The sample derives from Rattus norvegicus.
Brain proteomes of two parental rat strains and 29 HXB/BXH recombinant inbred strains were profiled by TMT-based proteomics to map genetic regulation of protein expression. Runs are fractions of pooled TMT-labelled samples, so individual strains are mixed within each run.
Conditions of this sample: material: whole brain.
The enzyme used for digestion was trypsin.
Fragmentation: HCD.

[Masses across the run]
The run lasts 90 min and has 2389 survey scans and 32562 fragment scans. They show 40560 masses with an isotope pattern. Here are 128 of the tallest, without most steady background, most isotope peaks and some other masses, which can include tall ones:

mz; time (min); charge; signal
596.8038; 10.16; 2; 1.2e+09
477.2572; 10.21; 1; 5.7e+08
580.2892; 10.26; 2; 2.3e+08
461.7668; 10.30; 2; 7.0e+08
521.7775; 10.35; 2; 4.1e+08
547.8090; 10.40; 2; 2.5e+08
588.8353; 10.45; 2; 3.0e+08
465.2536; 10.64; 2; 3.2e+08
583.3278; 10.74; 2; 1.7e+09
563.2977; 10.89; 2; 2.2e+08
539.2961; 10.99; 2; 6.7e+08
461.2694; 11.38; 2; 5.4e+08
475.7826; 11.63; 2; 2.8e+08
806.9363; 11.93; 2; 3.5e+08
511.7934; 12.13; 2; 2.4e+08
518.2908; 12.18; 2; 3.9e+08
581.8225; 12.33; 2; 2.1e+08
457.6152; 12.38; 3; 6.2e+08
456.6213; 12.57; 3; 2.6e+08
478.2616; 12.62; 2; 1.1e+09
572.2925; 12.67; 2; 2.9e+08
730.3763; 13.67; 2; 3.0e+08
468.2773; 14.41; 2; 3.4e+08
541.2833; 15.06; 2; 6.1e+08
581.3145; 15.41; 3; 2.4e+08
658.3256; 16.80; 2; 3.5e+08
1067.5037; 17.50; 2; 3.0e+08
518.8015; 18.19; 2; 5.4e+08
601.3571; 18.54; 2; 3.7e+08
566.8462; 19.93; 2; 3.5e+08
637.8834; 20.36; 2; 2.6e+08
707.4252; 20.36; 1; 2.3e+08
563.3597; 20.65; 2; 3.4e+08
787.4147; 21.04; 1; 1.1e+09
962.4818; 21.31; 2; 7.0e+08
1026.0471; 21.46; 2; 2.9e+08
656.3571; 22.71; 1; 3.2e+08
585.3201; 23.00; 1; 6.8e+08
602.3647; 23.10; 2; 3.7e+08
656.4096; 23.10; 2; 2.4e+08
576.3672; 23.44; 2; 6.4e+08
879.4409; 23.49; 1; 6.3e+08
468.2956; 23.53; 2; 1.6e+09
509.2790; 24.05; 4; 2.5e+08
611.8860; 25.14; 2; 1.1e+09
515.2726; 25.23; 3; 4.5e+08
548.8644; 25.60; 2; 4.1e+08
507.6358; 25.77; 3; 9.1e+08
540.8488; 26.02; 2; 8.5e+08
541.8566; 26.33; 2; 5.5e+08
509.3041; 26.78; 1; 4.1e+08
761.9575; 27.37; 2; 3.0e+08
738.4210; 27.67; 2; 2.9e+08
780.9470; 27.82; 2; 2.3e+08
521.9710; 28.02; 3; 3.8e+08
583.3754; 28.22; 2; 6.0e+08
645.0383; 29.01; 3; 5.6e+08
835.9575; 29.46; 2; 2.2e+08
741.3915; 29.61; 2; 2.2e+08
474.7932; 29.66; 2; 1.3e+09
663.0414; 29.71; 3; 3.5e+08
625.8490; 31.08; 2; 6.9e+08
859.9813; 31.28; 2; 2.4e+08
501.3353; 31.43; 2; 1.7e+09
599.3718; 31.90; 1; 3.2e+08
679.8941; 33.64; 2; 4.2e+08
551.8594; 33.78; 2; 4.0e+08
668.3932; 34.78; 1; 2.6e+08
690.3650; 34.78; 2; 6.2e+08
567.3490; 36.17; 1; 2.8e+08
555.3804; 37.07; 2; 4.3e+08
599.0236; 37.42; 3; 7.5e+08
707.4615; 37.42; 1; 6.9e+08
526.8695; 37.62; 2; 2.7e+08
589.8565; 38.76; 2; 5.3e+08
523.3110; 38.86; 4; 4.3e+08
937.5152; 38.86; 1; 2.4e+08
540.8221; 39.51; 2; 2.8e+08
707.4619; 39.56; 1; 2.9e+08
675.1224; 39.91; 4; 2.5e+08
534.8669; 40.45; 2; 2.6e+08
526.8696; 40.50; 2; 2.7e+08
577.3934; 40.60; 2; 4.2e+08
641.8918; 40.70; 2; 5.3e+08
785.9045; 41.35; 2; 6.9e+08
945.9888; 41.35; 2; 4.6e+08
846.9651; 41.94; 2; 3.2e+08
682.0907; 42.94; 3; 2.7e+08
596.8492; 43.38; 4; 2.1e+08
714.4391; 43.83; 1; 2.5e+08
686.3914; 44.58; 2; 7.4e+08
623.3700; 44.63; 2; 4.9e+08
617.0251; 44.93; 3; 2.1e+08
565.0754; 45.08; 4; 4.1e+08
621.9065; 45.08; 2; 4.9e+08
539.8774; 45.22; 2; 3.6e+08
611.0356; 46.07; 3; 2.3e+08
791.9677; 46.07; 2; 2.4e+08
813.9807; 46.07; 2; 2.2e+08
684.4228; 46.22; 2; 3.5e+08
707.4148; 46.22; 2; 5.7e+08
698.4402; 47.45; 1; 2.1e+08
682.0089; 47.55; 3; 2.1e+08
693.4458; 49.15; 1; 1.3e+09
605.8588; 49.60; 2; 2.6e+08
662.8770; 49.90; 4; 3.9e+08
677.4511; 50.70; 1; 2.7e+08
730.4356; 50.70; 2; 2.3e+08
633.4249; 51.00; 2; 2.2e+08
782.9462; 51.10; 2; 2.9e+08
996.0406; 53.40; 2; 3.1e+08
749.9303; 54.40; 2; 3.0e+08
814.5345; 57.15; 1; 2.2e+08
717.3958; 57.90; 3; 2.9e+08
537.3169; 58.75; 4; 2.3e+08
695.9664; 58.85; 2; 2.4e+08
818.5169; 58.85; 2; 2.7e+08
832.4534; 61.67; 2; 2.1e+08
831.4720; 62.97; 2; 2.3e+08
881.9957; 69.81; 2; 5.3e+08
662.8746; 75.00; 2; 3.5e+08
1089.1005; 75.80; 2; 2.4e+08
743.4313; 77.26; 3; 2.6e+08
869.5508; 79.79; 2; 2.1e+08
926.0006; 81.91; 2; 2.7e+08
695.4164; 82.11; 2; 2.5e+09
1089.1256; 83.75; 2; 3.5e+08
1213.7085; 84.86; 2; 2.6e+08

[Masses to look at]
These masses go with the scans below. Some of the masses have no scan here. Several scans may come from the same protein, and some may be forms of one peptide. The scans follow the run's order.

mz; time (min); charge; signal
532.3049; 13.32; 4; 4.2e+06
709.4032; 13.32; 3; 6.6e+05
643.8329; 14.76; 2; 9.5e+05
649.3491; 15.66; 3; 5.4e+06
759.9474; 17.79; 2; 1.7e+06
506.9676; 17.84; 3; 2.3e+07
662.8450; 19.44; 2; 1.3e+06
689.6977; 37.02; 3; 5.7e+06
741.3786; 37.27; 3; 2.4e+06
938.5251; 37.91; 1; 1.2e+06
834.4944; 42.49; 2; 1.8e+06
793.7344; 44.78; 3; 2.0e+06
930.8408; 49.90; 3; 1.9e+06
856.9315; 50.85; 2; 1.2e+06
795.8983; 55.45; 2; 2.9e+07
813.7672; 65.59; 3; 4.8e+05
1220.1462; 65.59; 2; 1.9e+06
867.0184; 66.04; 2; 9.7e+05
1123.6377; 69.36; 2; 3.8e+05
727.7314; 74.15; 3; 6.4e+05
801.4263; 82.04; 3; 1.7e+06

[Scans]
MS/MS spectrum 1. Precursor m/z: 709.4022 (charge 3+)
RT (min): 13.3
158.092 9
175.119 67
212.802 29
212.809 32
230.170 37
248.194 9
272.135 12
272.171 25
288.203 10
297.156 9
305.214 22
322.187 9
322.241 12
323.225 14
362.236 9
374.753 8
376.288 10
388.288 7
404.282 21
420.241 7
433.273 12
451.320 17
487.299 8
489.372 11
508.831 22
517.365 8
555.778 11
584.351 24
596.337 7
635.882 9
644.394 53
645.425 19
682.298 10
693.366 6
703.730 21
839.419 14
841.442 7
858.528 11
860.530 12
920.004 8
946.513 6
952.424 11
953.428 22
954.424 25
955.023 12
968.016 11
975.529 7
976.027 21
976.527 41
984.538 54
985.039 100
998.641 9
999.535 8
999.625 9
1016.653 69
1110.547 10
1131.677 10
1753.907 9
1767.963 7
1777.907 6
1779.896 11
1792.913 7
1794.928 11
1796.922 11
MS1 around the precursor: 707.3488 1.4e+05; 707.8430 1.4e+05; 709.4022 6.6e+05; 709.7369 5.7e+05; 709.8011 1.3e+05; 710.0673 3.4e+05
Fragment assignments: y1+ +R at 175.119, y2+ +I at 288.203, y4+ +AQ at 487.299, y5+ +P at 584.351, y6+ +K[+304.2071] at 1016.653, y6++ at 508.831, y7+ +D at 1131.677, y8++ +R at 644.394, b1+ +[+304.2071]-G at 362.236, b2+ +A at 433.273, b3+ +Y at 596.337, b5+ +QD at 839.419, b7+ +RD at 1110.547, b7++ at 555.778, b11++ at 920.004, y1-NH3+ at 158.092, y6-NH3+ at 999.625, y8-NH3++ at 635.882, precursor-NH3+++ at 703.730, internal PAQ at 297.156, cleaved tag at 305.214
Possible identities:
- [+304.2071]-GAYQDRDK[+304.2071]PAQIR | 99%

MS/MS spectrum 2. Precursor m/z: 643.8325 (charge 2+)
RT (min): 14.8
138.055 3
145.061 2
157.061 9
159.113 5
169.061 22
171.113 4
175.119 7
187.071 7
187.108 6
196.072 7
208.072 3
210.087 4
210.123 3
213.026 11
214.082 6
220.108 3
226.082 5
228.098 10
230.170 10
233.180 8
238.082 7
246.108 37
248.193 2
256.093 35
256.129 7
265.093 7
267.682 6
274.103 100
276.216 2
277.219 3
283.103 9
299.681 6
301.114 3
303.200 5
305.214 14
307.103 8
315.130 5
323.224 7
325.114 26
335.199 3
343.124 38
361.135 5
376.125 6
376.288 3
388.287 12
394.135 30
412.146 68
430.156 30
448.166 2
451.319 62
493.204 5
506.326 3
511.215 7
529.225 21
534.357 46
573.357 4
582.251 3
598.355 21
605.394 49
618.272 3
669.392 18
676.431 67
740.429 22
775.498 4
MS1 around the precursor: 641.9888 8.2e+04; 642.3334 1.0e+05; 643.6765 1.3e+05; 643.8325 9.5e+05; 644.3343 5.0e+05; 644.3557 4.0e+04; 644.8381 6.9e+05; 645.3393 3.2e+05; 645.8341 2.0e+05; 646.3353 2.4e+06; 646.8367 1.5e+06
Fragment assignments: y1+ +K[+304.2071] at 451.319, y2+ +M[+15.9949] at 598.355, y3+ +A at 669.392, y4+ +A at 740.429, b2+ +[+42.0106]-SG at 187.071, b3+ +S at 274.103, b4+ +S at 361.135, b5+ +S at 448.166, b7+ +VA at 618.272, y2-CH4SO+ at 534.357, y3-CH4SO+ at 605.394, y4-CH4SO+ at 676.431, y5-CH4SO+ at 775.498, b2-H2O+ at 169.061, b3-H2O+ at 256.093, b4-H2O+ at 343.124, b5-H2O+ at 430.156, b6-H2O+ at 529.225, a3+ at 246.108, internal GS at 145.061, internal SV-CO at 159.113, internal VA at 171.113, internal SV at 187.108, cleaved tag at 305.214
Possible identities:
- [+42.0106]-SGSSSVAAM[+15.9949]K[+304.2071] | 99%

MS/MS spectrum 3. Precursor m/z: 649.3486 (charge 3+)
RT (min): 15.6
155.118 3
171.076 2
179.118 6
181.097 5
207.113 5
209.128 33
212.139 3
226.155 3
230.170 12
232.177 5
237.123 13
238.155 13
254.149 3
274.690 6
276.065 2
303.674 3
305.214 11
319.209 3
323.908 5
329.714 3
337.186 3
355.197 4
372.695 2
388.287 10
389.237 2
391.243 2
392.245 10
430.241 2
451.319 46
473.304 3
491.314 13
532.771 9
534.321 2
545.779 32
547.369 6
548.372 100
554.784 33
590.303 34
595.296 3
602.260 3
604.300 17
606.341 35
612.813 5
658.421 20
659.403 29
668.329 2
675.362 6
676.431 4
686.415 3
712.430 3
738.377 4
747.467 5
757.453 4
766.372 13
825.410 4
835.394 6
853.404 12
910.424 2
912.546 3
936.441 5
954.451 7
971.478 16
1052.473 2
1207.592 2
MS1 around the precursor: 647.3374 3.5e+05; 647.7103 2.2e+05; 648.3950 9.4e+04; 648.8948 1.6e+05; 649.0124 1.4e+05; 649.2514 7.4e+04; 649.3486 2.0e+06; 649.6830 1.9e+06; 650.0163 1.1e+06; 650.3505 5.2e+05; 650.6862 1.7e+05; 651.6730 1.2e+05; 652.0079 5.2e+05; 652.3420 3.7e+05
Fragment assignments: y1+ +K[+304.2071] at 451.319, y2+ +P at 548.372, y2++ at 274.690, y3+ +Q at 676.431, y4+ +A at 747.467, b1+ +[+304.2071]-S at 392.245, b2+ +V at 491.314, y3-H2O+ at 658.421, y3-NH3+ at 659.403, b2-H2O+ at 473.304, b5-NH3+ at 835.394, b6-NH3+ at 936.441, cleaved tag at 305.214
Possible identities:
- [+304.2071]-SVNC[+57.0215]STM[+15.9949]VAQPK[+304.2071] | 99%

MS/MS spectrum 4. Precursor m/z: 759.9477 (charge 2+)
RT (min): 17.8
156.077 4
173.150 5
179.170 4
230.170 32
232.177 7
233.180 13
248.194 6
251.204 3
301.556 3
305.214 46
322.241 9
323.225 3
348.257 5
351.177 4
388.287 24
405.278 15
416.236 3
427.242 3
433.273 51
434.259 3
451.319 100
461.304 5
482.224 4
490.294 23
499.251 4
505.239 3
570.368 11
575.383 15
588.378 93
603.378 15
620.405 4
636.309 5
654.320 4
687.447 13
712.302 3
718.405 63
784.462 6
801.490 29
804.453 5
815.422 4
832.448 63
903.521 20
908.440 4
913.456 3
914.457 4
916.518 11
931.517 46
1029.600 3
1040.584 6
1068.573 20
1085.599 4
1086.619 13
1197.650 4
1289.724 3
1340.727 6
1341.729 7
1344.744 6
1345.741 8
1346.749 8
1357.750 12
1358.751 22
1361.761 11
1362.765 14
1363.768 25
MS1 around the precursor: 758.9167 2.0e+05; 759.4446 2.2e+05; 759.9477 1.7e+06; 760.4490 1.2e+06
Fragment assignments: y1+ +K[+304.2071] at 451.319, y2+ +H at 588.378, y3+ +V at 687.447, y4+ +N at 801.490, y5+ +D at 916.518, y6+ +L at 1029.600, y7+ +G at 1086.619, b1+ +[+304.2071]-Q at 433.273, b2+ +G at 490.294, b3+ +L at 603.378, b4+ +D at 718.405, b5+ +N at 832.448, b6+ +V at 931.517, b7+ +H at 1068.573, y2-H2O+ at 570.368, y4-NH3+ at 784.462, b5-NH3+ at 815.422, a1+ at 405.278, a3+ at 575.383, a5+ at 804.453, a6+ at 903.521, a7+ at 1040.584, internal NVH at 351.177, cleaved tag at 305.214
Possible identities:
- [+304.2071]-QGLDNVHK[+304.2071] | 99%

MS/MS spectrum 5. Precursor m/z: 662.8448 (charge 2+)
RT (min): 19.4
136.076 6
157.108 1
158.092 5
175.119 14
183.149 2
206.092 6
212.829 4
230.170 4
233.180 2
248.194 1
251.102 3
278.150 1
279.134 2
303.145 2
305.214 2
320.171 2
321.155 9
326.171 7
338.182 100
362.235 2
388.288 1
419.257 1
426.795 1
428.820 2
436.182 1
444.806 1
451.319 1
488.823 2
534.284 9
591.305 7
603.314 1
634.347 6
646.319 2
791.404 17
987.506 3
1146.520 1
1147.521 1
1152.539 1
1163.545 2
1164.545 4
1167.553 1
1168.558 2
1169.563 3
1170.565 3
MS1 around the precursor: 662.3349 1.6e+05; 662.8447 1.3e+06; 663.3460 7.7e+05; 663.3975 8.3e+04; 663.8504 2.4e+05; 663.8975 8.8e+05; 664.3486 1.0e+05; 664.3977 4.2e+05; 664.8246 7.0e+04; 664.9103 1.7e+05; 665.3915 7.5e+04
Fragment assignments: y1+ +R at 175.119, y2+ +Y at 338.182, y7+ at 791.404, b1+ +[+304.2071]-G at 362.235, b2+ +G at 419.257, b3+ +D at 534.284, b4+ +G at 591.305, b8+ at 987.506, y1-H2O+ at 157.108, y1-NH3+ at 158.092, y2-H2O+ at 320.171, y2-NH3+ at 321.155, y3-NH3+ at 436.182, y5-NH3+ at 646.319, internal PID at 326.171, Y immonium at 136.076, cleaved tag at 305.214
Possible identities:
- [+304.2071]-GGDGAPIDYR | 99%

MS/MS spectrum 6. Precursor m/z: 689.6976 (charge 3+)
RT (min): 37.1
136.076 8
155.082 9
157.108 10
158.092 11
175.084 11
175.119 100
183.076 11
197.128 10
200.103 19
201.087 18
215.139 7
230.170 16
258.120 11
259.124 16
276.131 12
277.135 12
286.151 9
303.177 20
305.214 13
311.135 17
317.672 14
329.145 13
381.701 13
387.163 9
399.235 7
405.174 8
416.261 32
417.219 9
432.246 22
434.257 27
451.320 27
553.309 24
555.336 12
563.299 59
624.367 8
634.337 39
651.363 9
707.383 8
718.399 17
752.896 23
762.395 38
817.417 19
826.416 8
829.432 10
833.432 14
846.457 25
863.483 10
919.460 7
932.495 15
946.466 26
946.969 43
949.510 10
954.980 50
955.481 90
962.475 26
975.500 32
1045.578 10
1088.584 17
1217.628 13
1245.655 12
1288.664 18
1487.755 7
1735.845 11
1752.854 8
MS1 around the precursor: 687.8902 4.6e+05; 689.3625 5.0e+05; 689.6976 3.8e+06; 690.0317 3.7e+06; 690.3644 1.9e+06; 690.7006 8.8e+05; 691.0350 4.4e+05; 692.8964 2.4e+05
Fragment assignments: y1+ +R at 175.119, y2+ +Q at 303.177, y3+ +L at 416.261, y6+ +QYR at 863.483, y6++ at 432.246, y8++ +IE at 553.309, y12++ at 752.896, y13++ +E at 817.417, b1+ +[+304.2071]-E at 434.257, b2+ +E at 563.299, b3+ +A at 634.337, b4+ +Q at 762.395, b5+ +A at 833.432, b6+ +E at 962.475, b11++ at 826.416, y1-H2O+ at 157.108, y1-NH3+ at 158.092, y2-NH3+ at 286.151, y3-NH3+ at 399.235, y4-NH3+ at 555.336, y5-NH3+ at 718.399, y6-NH3+ at 846.457, y7-NH3+ at 975.500, y8-NH3+ at 1088.584, y9-NH3+ at 1217.628, y10-NH3+ at 1288.664, y12-NH3+ at 1487.755, internal EA-H2O at 183.076, internal AQ at 200.103, internal EA at 201.087, internal EAQ-H2O at 311.135, internal EAQ at 329.145, Y immonium at 136.076, cleaved tag at 305.214
Possible identities:
- [+304.2071]-EEAQAEIEQYRLQR | 99%

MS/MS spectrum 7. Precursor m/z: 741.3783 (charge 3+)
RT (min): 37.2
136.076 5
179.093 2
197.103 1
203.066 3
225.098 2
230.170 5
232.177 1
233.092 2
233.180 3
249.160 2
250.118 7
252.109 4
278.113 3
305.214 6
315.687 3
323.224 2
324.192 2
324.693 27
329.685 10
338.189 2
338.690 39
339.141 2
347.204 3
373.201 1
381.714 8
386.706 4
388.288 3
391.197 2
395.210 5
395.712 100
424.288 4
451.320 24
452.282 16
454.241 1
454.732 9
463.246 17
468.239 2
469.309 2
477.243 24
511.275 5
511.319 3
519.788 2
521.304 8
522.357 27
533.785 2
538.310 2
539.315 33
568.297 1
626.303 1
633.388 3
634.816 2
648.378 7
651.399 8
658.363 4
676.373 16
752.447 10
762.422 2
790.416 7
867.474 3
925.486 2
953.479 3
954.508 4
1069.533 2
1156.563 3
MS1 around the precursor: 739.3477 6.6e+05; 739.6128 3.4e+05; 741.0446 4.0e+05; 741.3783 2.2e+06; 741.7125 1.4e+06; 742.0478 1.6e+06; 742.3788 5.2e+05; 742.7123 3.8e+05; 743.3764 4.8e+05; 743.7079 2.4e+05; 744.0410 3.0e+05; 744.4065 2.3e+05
Fragment assignments: y1+ +K[+304.2071] at 451.320, y2+ +A at 522.357, y3+ +E at 651.399, y4+ +T at 752.447, y5+ +D at 867.474, y6+ +S at 954.508, y7+ +D at 1069.533, y8+ +S at 1156.563, b1+ +[+304.2071]-F at 452.282, b2+ +S at 539.315, b3+ +H at 676.373, b3++ at 338.690, b4+ +N at 790.416, b4++ at 395.712, b5+ +Y at 953.479, b5++ at 477.243, b6++ +L at 533.785, b8++ +SD at 634.816, y3-H2O+ at 633.388, b2-H2O+ at 521.304, b3-H2O+ at 658.363, b3-H2O++ at 329.685, b4-H2O++ at 386.706, b5-H2O++ at 468.239, b7-H2O++ at 568.297, b8-NH3++ at 626.303, a1+ at 424.288, a2+ at 511.319, a3+ at 648.378, a4+ at 762.422, a5+ at 925.486, internal SH-CO at 197.103, internal SD at 203.066, internal SH at 225.098, internal NY-CO at 250.118, internal HN at 252.109, internal NY at 278.113, internal SHN at 339.141, internal NYL at 391.197, Y immonium at 136.076, cleaved tag at 305.214
Possible identities:
- [+304.2071]-FSHNYLSDSDTEAK[+304.2071] | 99%

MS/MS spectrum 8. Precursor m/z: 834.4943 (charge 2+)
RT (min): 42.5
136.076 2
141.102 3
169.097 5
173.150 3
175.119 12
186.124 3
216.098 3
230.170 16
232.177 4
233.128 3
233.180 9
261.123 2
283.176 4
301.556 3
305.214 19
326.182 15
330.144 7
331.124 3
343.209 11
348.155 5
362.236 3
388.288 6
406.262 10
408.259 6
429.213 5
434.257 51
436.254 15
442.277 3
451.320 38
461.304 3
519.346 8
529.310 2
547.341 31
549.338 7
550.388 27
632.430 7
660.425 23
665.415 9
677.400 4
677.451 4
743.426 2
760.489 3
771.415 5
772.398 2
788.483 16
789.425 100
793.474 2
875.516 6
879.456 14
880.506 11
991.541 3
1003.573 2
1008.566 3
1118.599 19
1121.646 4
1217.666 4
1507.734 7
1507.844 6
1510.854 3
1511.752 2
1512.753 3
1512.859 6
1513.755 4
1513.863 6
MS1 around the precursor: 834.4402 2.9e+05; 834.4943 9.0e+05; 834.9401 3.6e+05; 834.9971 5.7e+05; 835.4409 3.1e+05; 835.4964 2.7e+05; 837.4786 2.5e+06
Fragment assignments: y1+ +K[+304.2071] at 451.320, y2+ +V at 550.388, y3+ +D at 665.415, y4+ +Q at 793.474, y5+ +S at 880.506, y6+ +Q at 1008.566, y7+ +L at 1121.646, b1+ +[+304.2071]-E at 434.257, b2+ +L at 547.341, b3+ +L at 660.425, b4+ +Q at 788.483, b5+ +S at 875.516, b6+ +Q at 1003.573, b7+ +D at 1118.599, b8+ +V at 1217.666, y6-NH3+ at 991.541, a1+ at 406.262, a2+ at 519.346, a3+ at 632.430, a4+ at 760.489, internal QS at 216.098, internal SQD at 331.124, cleaved tag at 305.214
Possible identities:
- [+304.2071]-ELLQSQDVK[+304.2071] | 99%

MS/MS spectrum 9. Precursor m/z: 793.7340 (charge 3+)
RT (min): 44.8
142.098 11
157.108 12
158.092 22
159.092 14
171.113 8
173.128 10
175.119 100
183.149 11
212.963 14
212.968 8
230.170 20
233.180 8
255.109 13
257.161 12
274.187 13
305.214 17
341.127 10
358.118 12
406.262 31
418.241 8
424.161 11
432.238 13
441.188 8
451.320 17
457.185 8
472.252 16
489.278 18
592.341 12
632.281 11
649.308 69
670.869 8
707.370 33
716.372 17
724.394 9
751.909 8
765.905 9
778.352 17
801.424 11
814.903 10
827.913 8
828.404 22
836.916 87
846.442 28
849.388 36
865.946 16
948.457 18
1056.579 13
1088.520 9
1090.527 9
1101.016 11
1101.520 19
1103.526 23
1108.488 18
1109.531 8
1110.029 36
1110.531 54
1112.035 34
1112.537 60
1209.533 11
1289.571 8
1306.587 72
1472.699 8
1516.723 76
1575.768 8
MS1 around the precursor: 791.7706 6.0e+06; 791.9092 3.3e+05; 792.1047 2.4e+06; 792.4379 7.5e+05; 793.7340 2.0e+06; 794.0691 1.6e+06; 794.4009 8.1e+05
Fragment assignments: y1+ +R at 175.119, y2+ +V at 274.187, y5+ +GGT at 489.278, y6+ +C[+57.0215] at 649.308, y7+ +E at 778.352, y8+ +A at 849.388, y9+ +V at 948.457, y10+ +C[+57.0215] at 1108.488, y11+ +T at 1209.533, y12+ +P at 1306.587, y14+ +PL at 1516.723, y15++ +R at 836.916, b1+ +[+304.2071]-T at 406.262, b2+ +W at 592.341, b3+ +D at 707.370, b4++ +R at 432.238, b9++ at 716.372, b10++ +V at 765.905, b11++ +A at 801.424, b12++ +E at 865.946, y1-H2O+ at 157.108, y1-NH3+ at 158.092, y2-NH3+ at 257.161, y5-NH3+ at 472.252, y6-NH3+ at 632.281, y12-NH3+ at 1289.571, y15-H2O++ at 827.913, y15-NH3++ at 828.404, b4-NH3+ at 846.442, b6-NH3+ at 1056.579, internal VA at 171.113, W immonium at 159.092, cleaved tag at 305.214
Possible identities:
- [+304.2071]-TWDRPLPTC[+57.0215]VAEC[+57.0215]GGTVR | 99%

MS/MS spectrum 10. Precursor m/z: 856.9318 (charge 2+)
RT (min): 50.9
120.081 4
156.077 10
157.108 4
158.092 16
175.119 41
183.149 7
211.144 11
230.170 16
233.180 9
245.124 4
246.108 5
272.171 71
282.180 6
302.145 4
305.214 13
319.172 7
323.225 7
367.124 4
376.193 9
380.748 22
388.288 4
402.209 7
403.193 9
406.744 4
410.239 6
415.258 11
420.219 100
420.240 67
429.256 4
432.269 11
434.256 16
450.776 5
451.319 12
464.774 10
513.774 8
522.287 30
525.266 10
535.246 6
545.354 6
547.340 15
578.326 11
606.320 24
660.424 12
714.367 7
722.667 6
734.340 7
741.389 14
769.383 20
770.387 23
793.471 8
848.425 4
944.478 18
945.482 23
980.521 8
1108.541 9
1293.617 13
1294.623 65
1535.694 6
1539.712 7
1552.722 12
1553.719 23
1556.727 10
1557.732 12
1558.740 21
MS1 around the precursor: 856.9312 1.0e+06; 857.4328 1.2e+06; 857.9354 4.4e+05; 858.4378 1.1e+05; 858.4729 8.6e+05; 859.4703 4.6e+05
Fragment assignments: y1+ +R at 175.119, y3+ +GS at 319.172, y4+ +T at 420.219, y5+ +D at 535.246, y7+ +AQ at 734.340, y9+ +PL at 944.478, y11+ +WY at 1293.617, b1+ +[+304.2071]-D at 420.240, b2+ +W at 606.320, b3+ +Y at 769.383, y1-H2O+ at 157.108, y1-NH3+ at 158.092, y2-NH3+ at 245.124, y3-NH3+ at 302.145, y4-H2O+ at 402.209, y4-NH3+ at 403.193, a2+ at 578.326, a3+ at 741.389, precursor-NH3++ at 848.425, internal TGS at 246.108, internal PLA at 282.180, internal PLAQ at 410.239, internal PLAQD at 525.266, cleaved tag at 305.214
Possible identities:
- [+304.2071]-DWYPLAQDTGSR | 99%

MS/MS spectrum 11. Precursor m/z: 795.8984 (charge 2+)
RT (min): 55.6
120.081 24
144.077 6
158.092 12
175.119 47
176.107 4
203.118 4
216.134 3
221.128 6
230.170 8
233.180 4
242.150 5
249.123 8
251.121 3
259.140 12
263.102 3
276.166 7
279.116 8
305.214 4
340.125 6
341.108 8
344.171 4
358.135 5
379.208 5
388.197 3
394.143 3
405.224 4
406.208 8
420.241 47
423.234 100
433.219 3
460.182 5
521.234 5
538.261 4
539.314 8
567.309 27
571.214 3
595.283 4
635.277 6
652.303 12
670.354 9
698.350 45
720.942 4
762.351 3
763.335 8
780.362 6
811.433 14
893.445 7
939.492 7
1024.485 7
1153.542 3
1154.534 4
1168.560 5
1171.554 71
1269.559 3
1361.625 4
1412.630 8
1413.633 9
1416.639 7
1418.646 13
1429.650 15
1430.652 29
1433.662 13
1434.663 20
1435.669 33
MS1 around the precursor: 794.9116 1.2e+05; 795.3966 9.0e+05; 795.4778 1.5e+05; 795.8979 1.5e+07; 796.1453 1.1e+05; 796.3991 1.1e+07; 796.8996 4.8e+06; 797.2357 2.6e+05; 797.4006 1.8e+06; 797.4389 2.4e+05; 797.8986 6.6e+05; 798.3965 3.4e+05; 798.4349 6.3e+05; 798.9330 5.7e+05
Fragment assignments: y1+ +R at 175.119, y2+ +T at 276.166, y3+ +F at 423.234, y4+ +D at 538.261, y5+ +G at 595.283, y6+ +G at 652.303, y7+ +Q at 780.362, y8+ +I at 893.445, y9+ +M at 1024.485, y10+ +F at 1171.554, b1+ +[+304.2071]-D at 420.241, b2+ +F at 567.309, b3+ +M at 698.350, b4+ +I at 811.433, b5+ +Q at 939.492, b8+ +GGD at 1168.560, y1-NH3+ at 158.092, y2-NH3+ at 259.140, y3-H2O+ at 405.224, y3-NH3+ at 406.208, y4-NH3+ at 521.234, y6-NH3+ at 635.277, y7-H2O+ at 762.351, y7-NH3+ at 763.335, y10-H2O+ at 1153.542, y10-NH3+ at 1154.534, a2+ at 539.314, a3+ at 670.354, internal FT-CO at 221.128, internal IQ at 242.150, internal FT at 249.123, internal FM-CO at 251.121, internal DF at 263.102, internal FM at 279.116, internal QGGD at 358.135, F immonium at 120.081, cleaved tag at 305.214
Possible identities:
- [+304.2071]-DFMIQGGDFTR | 99%

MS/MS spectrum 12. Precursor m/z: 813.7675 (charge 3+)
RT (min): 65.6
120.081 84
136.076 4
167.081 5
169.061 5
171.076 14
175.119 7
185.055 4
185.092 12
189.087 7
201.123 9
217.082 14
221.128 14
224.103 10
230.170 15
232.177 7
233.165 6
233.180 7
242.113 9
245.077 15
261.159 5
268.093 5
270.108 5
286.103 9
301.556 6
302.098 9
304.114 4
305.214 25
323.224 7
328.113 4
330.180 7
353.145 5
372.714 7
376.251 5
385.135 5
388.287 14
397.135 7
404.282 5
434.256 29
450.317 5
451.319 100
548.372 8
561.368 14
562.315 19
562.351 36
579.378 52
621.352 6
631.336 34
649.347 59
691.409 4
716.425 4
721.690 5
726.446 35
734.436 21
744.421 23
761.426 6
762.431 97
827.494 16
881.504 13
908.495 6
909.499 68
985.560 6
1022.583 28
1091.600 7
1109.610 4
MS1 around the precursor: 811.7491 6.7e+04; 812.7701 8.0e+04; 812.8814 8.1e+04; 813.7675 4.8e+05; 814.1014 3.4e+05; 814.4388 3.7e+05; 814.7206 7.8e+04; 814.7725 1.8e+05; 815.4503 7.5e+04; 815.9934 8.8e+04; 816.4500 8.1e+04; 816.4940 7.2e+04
Fragment assignments: y1+ +K[+304.2071] at 451.319, y2+ +Q at 579.378, y3+ +F at 726.446, y4+ +T at 827.494, y6+ +GT at 985.560, b1+ +[+304.2071]-E at 434.256, b2+ +Q at 562.315, b3+ +S at 649.347, b4+ +L at 762.431, b5+ +F at 909.499, b6+ +L at 1022.583, b7+ +S at 1109.610, y2-H2O+ at 561.368, y2-NH3+ at 562.351, b3-H2O+ at 631.336, b4-H2O+ at 744.421, b7-H2O+ at 1091.600, a3+ at 621.352, a4+ at 734.436, a5+ at 881.504, internal ST-H2O at 171.076, internal ST at 189.087, internal SL at 201.123, internal TD at 217.082, internal LF-CO at 233.165, internal DE at 245.077, internal LF at 261.159, internal STD-H2O at 286.103, internal DEG at 302.098, internal STD at 304.114, F immonium at 120.081, cleaved tag at 305.214
Possible identities:
- [+304.2071]-EQSLFLSTDEGTTFQK[+304.2071] | 99%

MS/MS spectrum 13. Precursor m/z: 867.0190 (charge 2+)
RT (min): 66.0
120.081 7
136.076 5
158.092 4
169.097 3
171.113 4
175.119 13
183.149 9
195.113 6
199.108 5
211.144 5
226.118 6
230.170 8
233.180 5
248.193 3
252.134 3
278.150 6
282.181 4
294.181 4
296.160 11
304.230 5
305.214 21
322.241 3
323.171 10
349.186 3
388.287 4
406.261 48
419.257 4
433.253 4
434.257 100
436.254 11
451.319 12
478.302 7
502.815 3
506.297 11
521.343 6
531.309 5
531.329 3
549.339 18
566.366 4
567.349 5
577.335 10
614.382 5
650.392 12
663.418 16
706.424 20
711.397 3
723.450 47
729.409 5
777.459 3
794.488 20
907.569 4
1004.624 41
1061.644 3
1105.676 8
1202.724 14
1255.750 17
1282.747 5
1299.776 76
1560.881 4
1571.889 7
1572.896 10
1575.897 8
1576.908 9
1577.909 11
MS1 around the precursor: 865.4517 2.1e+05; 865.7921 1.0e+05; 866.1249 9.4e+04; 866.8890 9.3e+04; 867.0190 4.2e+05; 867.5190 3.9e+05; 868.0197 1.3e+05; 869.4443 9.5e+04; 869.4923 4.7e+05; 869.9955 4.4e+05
Fragment assignments: y1+ +R at 175.119, y6+ at 723.450, y7+ +A at 794.488, y8+ +I at 907.569, y9+ +P at 1004.624, y9++ at 502.815, y10+ +T at 1105.676, y11+ +P at 1202.724, y12+ +P at 1299.776, y12++ at 650.392, b1+ +[+304.2071]-E at 434.257, b2+ +P at 531.309, b4+ +PT at 729.409, y1-NH3+ at 158.092, y6-NH3+ at 706.424, y7-NH3+ at 777.459, y12-NH3+ at 1282.747, b4-H2O+ at 711.397, a1+ at 406.261, internal AP at 169.097, internal PT-CO at 171.113, internal PI-CO at 183.149, internal PP at 195.113, internal PT at 199.108, internal PI at 211.144, internal PQ at 226.118, internal PPT-H2O at 278.150, internal PIA at 282.181, internal PPT at 296.160, internal PPQ at 323.171, internal PPQL at 436.254, internal PPTPI at 506.297, internal PPQLL at 549.339, internal PPTPIA at 577.335, cleaved tag at 305.214
Possible identities:
- [+304.2071]-EPPTPIAPPQLLR | 99%

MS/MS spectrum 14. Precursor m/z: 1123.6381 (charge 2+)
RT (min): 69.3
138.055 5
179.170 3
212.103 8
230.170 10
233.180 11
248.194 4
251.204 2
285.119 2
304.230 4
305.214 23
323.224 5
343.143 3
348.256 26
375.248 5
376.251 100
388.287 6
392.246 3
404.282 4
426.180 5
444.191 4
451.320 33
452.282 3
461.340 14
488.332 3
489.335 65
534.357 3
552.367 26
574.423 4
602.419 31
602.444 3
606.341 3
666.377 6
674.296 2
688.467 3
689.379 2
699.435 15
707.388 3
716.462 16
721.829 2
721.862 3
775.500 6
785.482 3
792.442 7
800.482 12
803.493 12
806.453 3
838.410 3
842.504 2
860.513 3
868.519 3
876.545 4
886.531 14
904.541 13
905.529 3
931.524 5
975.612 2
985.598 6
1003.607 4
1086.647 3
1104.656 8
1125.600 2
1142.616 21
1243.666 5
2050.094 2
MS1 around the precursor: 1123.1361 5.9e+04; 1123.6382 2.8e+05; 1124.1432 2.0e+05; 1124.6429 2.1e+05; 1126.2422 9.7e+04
Fragment assignments: y1+ +K[+304.2071] at 451.320, y2+ +T at 552.367, y3+ +F at 699.435, y4+ +T at 800.482, y5+ +M at 931.524, y7+ +PN at 1142.616, y8+ +T at 1243.666, b1+ +[+304.2071]-A at 376.251, b2+ +I at 489.335, b3+ +I at 602.419, b4+ +N at 716.462, b5+ +S at 803.493, b6+ +T at 904.541, b7+ +V at 1003.607, b8+ +T at 1104.656, y2-H2O+ at 534.357, y7-NH3+ at 1125.600, b5-H2O+ at 785.482, b6-H2O+ at 886.531, b7-H2O+ at 985.598, b8-H2O+ at 1086.647, a1+ at 348.256, a2+ at 461.340, a3+ at 574.423, a4+ at 688.467, a5+ at 775.500, a6+ at 876.545, a7+ at 975.612, internal PN at 212.103, internal PNM at 343.143, internal TPNM at 444.191, cleaved tag at 305.214
Possible identities:
- [+304.2071]-AIINSTVTPNMTFTK[+304.2071] | 99%

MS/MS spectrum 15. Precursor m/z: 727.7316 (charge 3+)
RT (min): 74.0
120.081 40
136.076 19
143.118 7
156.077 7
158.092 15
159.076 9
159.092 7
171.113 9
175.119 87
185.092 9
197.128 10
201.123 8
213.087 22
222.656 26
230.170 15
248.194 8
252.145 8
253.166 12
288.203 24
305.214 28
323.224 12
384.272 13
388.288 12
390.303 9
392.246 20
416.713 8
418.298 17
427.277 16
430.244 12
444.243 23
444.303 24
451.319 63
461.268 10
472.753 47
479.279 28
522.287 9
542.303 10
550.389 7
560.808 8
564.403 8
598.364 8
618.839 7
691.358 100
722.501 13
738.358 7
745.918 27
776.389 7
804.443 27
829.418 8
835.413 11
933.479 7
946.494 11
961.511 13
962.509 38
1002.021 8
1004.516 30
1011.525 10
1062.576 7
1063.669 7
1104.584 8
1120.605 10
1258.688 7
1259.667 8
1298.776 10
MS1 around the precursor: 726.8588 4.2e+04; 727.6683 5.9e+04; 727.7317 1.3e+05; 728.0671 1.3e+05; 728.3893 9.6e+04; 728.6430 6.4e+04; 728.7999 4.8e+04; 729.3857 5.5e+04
Fragment assignments: y1+ +R at 175.119, y3+ +LR at 444.303, y3++ at 222.656, y9+ at 1120.605, y9++ at 560.808, y13++ at 745.918, b1+ +[+304.2071]-S at 392.246, b2+ +S at 479.279, b4+ +PD at 691.358, b5+ +L at 804.443, b7+ +TG at 962.509, y1-NH3+ at 158.092, y3-NH3+ at 427.277, y4-NH3+ at 542.303, y7-NH3+ at 933.479, y8-NH3+ at 1004.516, y11-H2O+ at 1258.688, y11-NH3+ at 1259.667, b2-H2O+ at 461.268, internal VA-CO at 143.118, internal TG at 159.076, internal VA at 171.113, internal SP at 185.092, internal PD at 213.087, Y immonium at 136.076, cleaved tag at 305.214
Possible identities:
- [+304.2071]-SSPDLTGVVAVYEDLRR | 99%

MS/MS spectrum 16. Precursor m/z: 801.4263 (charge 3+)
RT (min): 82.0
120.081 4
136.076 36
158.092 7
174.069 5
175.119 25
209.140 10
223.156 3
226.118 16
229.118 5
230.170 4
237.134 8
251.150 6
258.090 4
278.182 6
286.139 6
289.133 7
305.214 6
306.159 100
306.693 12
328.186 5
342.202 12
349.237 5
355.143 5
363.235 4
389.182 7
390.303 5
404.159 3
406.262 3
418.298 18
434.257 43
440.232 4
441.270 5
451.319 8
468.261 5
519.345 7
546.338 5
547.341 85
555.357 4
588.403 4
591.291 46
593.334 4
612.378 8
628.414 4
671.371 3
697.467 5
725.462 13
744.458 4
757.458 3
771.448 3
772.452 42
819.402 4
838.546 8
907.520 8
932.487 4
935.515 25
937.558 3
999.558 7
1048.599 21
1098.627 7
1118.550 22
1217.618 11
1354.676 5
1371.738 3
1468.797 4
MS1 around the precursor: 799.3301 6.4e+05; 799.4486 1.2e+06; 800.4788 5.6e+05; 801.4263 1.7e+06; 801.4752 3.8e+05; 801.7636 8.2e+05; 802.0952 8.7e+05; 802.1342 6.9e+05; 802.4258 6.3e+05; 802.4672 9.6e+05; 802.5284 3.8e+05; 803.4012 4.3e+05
Fragment assignments: y1+ +R at 175.119, y2+ +M at 306.159, y5+ +GID at 591.291, y7+ +ID at 819.402, y8+ +I at 932.487, y10+ +GE at 1118.550, y11+ +V at 1217.618, y12+ +H at 1354.676, b1+ +[+304.2071]-E at 434.257, b2+ +I at 547.341, b4+ +PQ at 772.452, b5+ +Y at 935.515, b6+ +L at 1048.599, b7++ +H at 593.334, b9++ +VG at 671.371, y1-NH3+ at 158.092, y2-NH3+ at 289.133, y3-NH3+ at 404.159, a1+ at 406.262, a2+ at 519.345, a4+ at 744.458, a5+ at 907.520, internal HV-CO at 209.140, internal LH-CO at 223.156, internal PQ at 226.118, internal ID at 229.118, internal HV at 237.134, internal LH at 251.150, internal VGE at 286.139, internal IID at 342.202, internal PQY at 389.182, Y immonium at 136.076, cleaved tag at 305.214
Possible identities:
- [+304.2071]-EIPQYLHVGEIIDGIDMR | 99%

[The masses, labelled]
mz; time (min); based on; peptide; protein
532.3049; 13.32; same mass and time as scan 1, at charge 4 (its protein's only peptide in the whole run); [+304.2071]-GAYQDRDK[+304.2071]PAQIR; Cct4 (rests on one peptide)
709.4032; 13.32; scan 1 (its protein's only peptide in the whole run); [+304.2071]-GAYQDRDK[+304.2071]PAQIR; Cct4 (rests on one peptide)
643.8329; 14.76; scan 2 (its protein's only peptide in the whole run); [+42.0106]-SGSSSVAAM[+15.9949]K[+304.2071]; Gng5 (rests on one peptide)
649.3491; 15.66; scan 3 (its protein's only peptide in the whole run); [+304.2071]-SVNC[+57.0215]STM[+15.9949]VAQPK[+304.2071]; Septin7 (rests on one peptide)
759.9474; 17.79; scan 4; [+304.2071]-QGLDNVHK[+304.2071]; Klc1
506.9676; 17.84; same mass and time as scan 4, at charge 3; [+304.2071]-QGLDNVHK[+304.2071]; Klc1
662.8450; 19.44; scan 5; [+304.2071]-GGDGAPIDYR; Rbm6
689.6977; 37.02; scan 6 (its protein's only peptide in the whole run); [+304.2071]-EEAQAEIEQYRLQR; Atp6v1g1 (rests on one peptide)
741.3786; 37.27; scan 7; [+304.2071]-FSHNYLSDSDTEAK[+304.2071]; Myo18a
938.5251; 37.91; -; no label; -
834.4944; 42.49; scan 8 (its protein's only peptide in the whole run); [+304.2071]-ELLQSQDVK[+304.2071]; Ctif (rests on one peptide)
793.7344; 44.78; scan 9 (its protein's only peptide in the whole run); [+304.2071]-TWDRPLPTC[+57.0215]VAEC[+57.0215]GGTVR; Csmd2 (rests on one peptide)
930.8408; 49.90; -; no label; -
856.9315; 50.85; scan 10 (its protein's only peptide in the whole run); [+304.2071]-DWYPLAQDTGSR; Dip2a (rests on one peptide)
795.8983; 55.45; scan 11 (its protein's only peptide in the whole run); [+304.2071]-DFMIQGGDFTR; Ppib (rests on one peptide)
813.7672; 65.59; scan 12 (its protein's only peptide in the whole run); [+304.2071]-EQSLFLSTDEGTTFQK[+304.2071]; Sorcs2 (rests on one peptide)
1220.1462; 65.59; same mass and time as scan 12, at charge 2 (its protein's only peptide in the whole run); [+304.2071]-EQSLFLSTDEGTTFQK[+304.2071]; Sorcs2 (rests on one peptide)
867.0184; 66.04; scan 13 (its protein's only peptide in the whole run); [+304.2071]-EPPTPIAPPQLLR; Ptpru (rests on one peptide)
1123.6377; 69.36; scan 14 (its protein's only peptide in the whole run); [+304.2071]-AIINSTVTPNMTFTK[+304.2071]; Homer3 (rests on one peptide)
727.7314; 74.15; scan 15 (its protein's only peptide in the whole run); [+304.2071]-SSPDLTGVVAVYEDLRR; Tom1 (rests on one peptide)
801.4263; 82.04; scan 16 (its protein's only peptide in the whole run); [+304.2071]-EIPQYLHVGEIIDGIDMR; Cemip2 (rests on one peptide)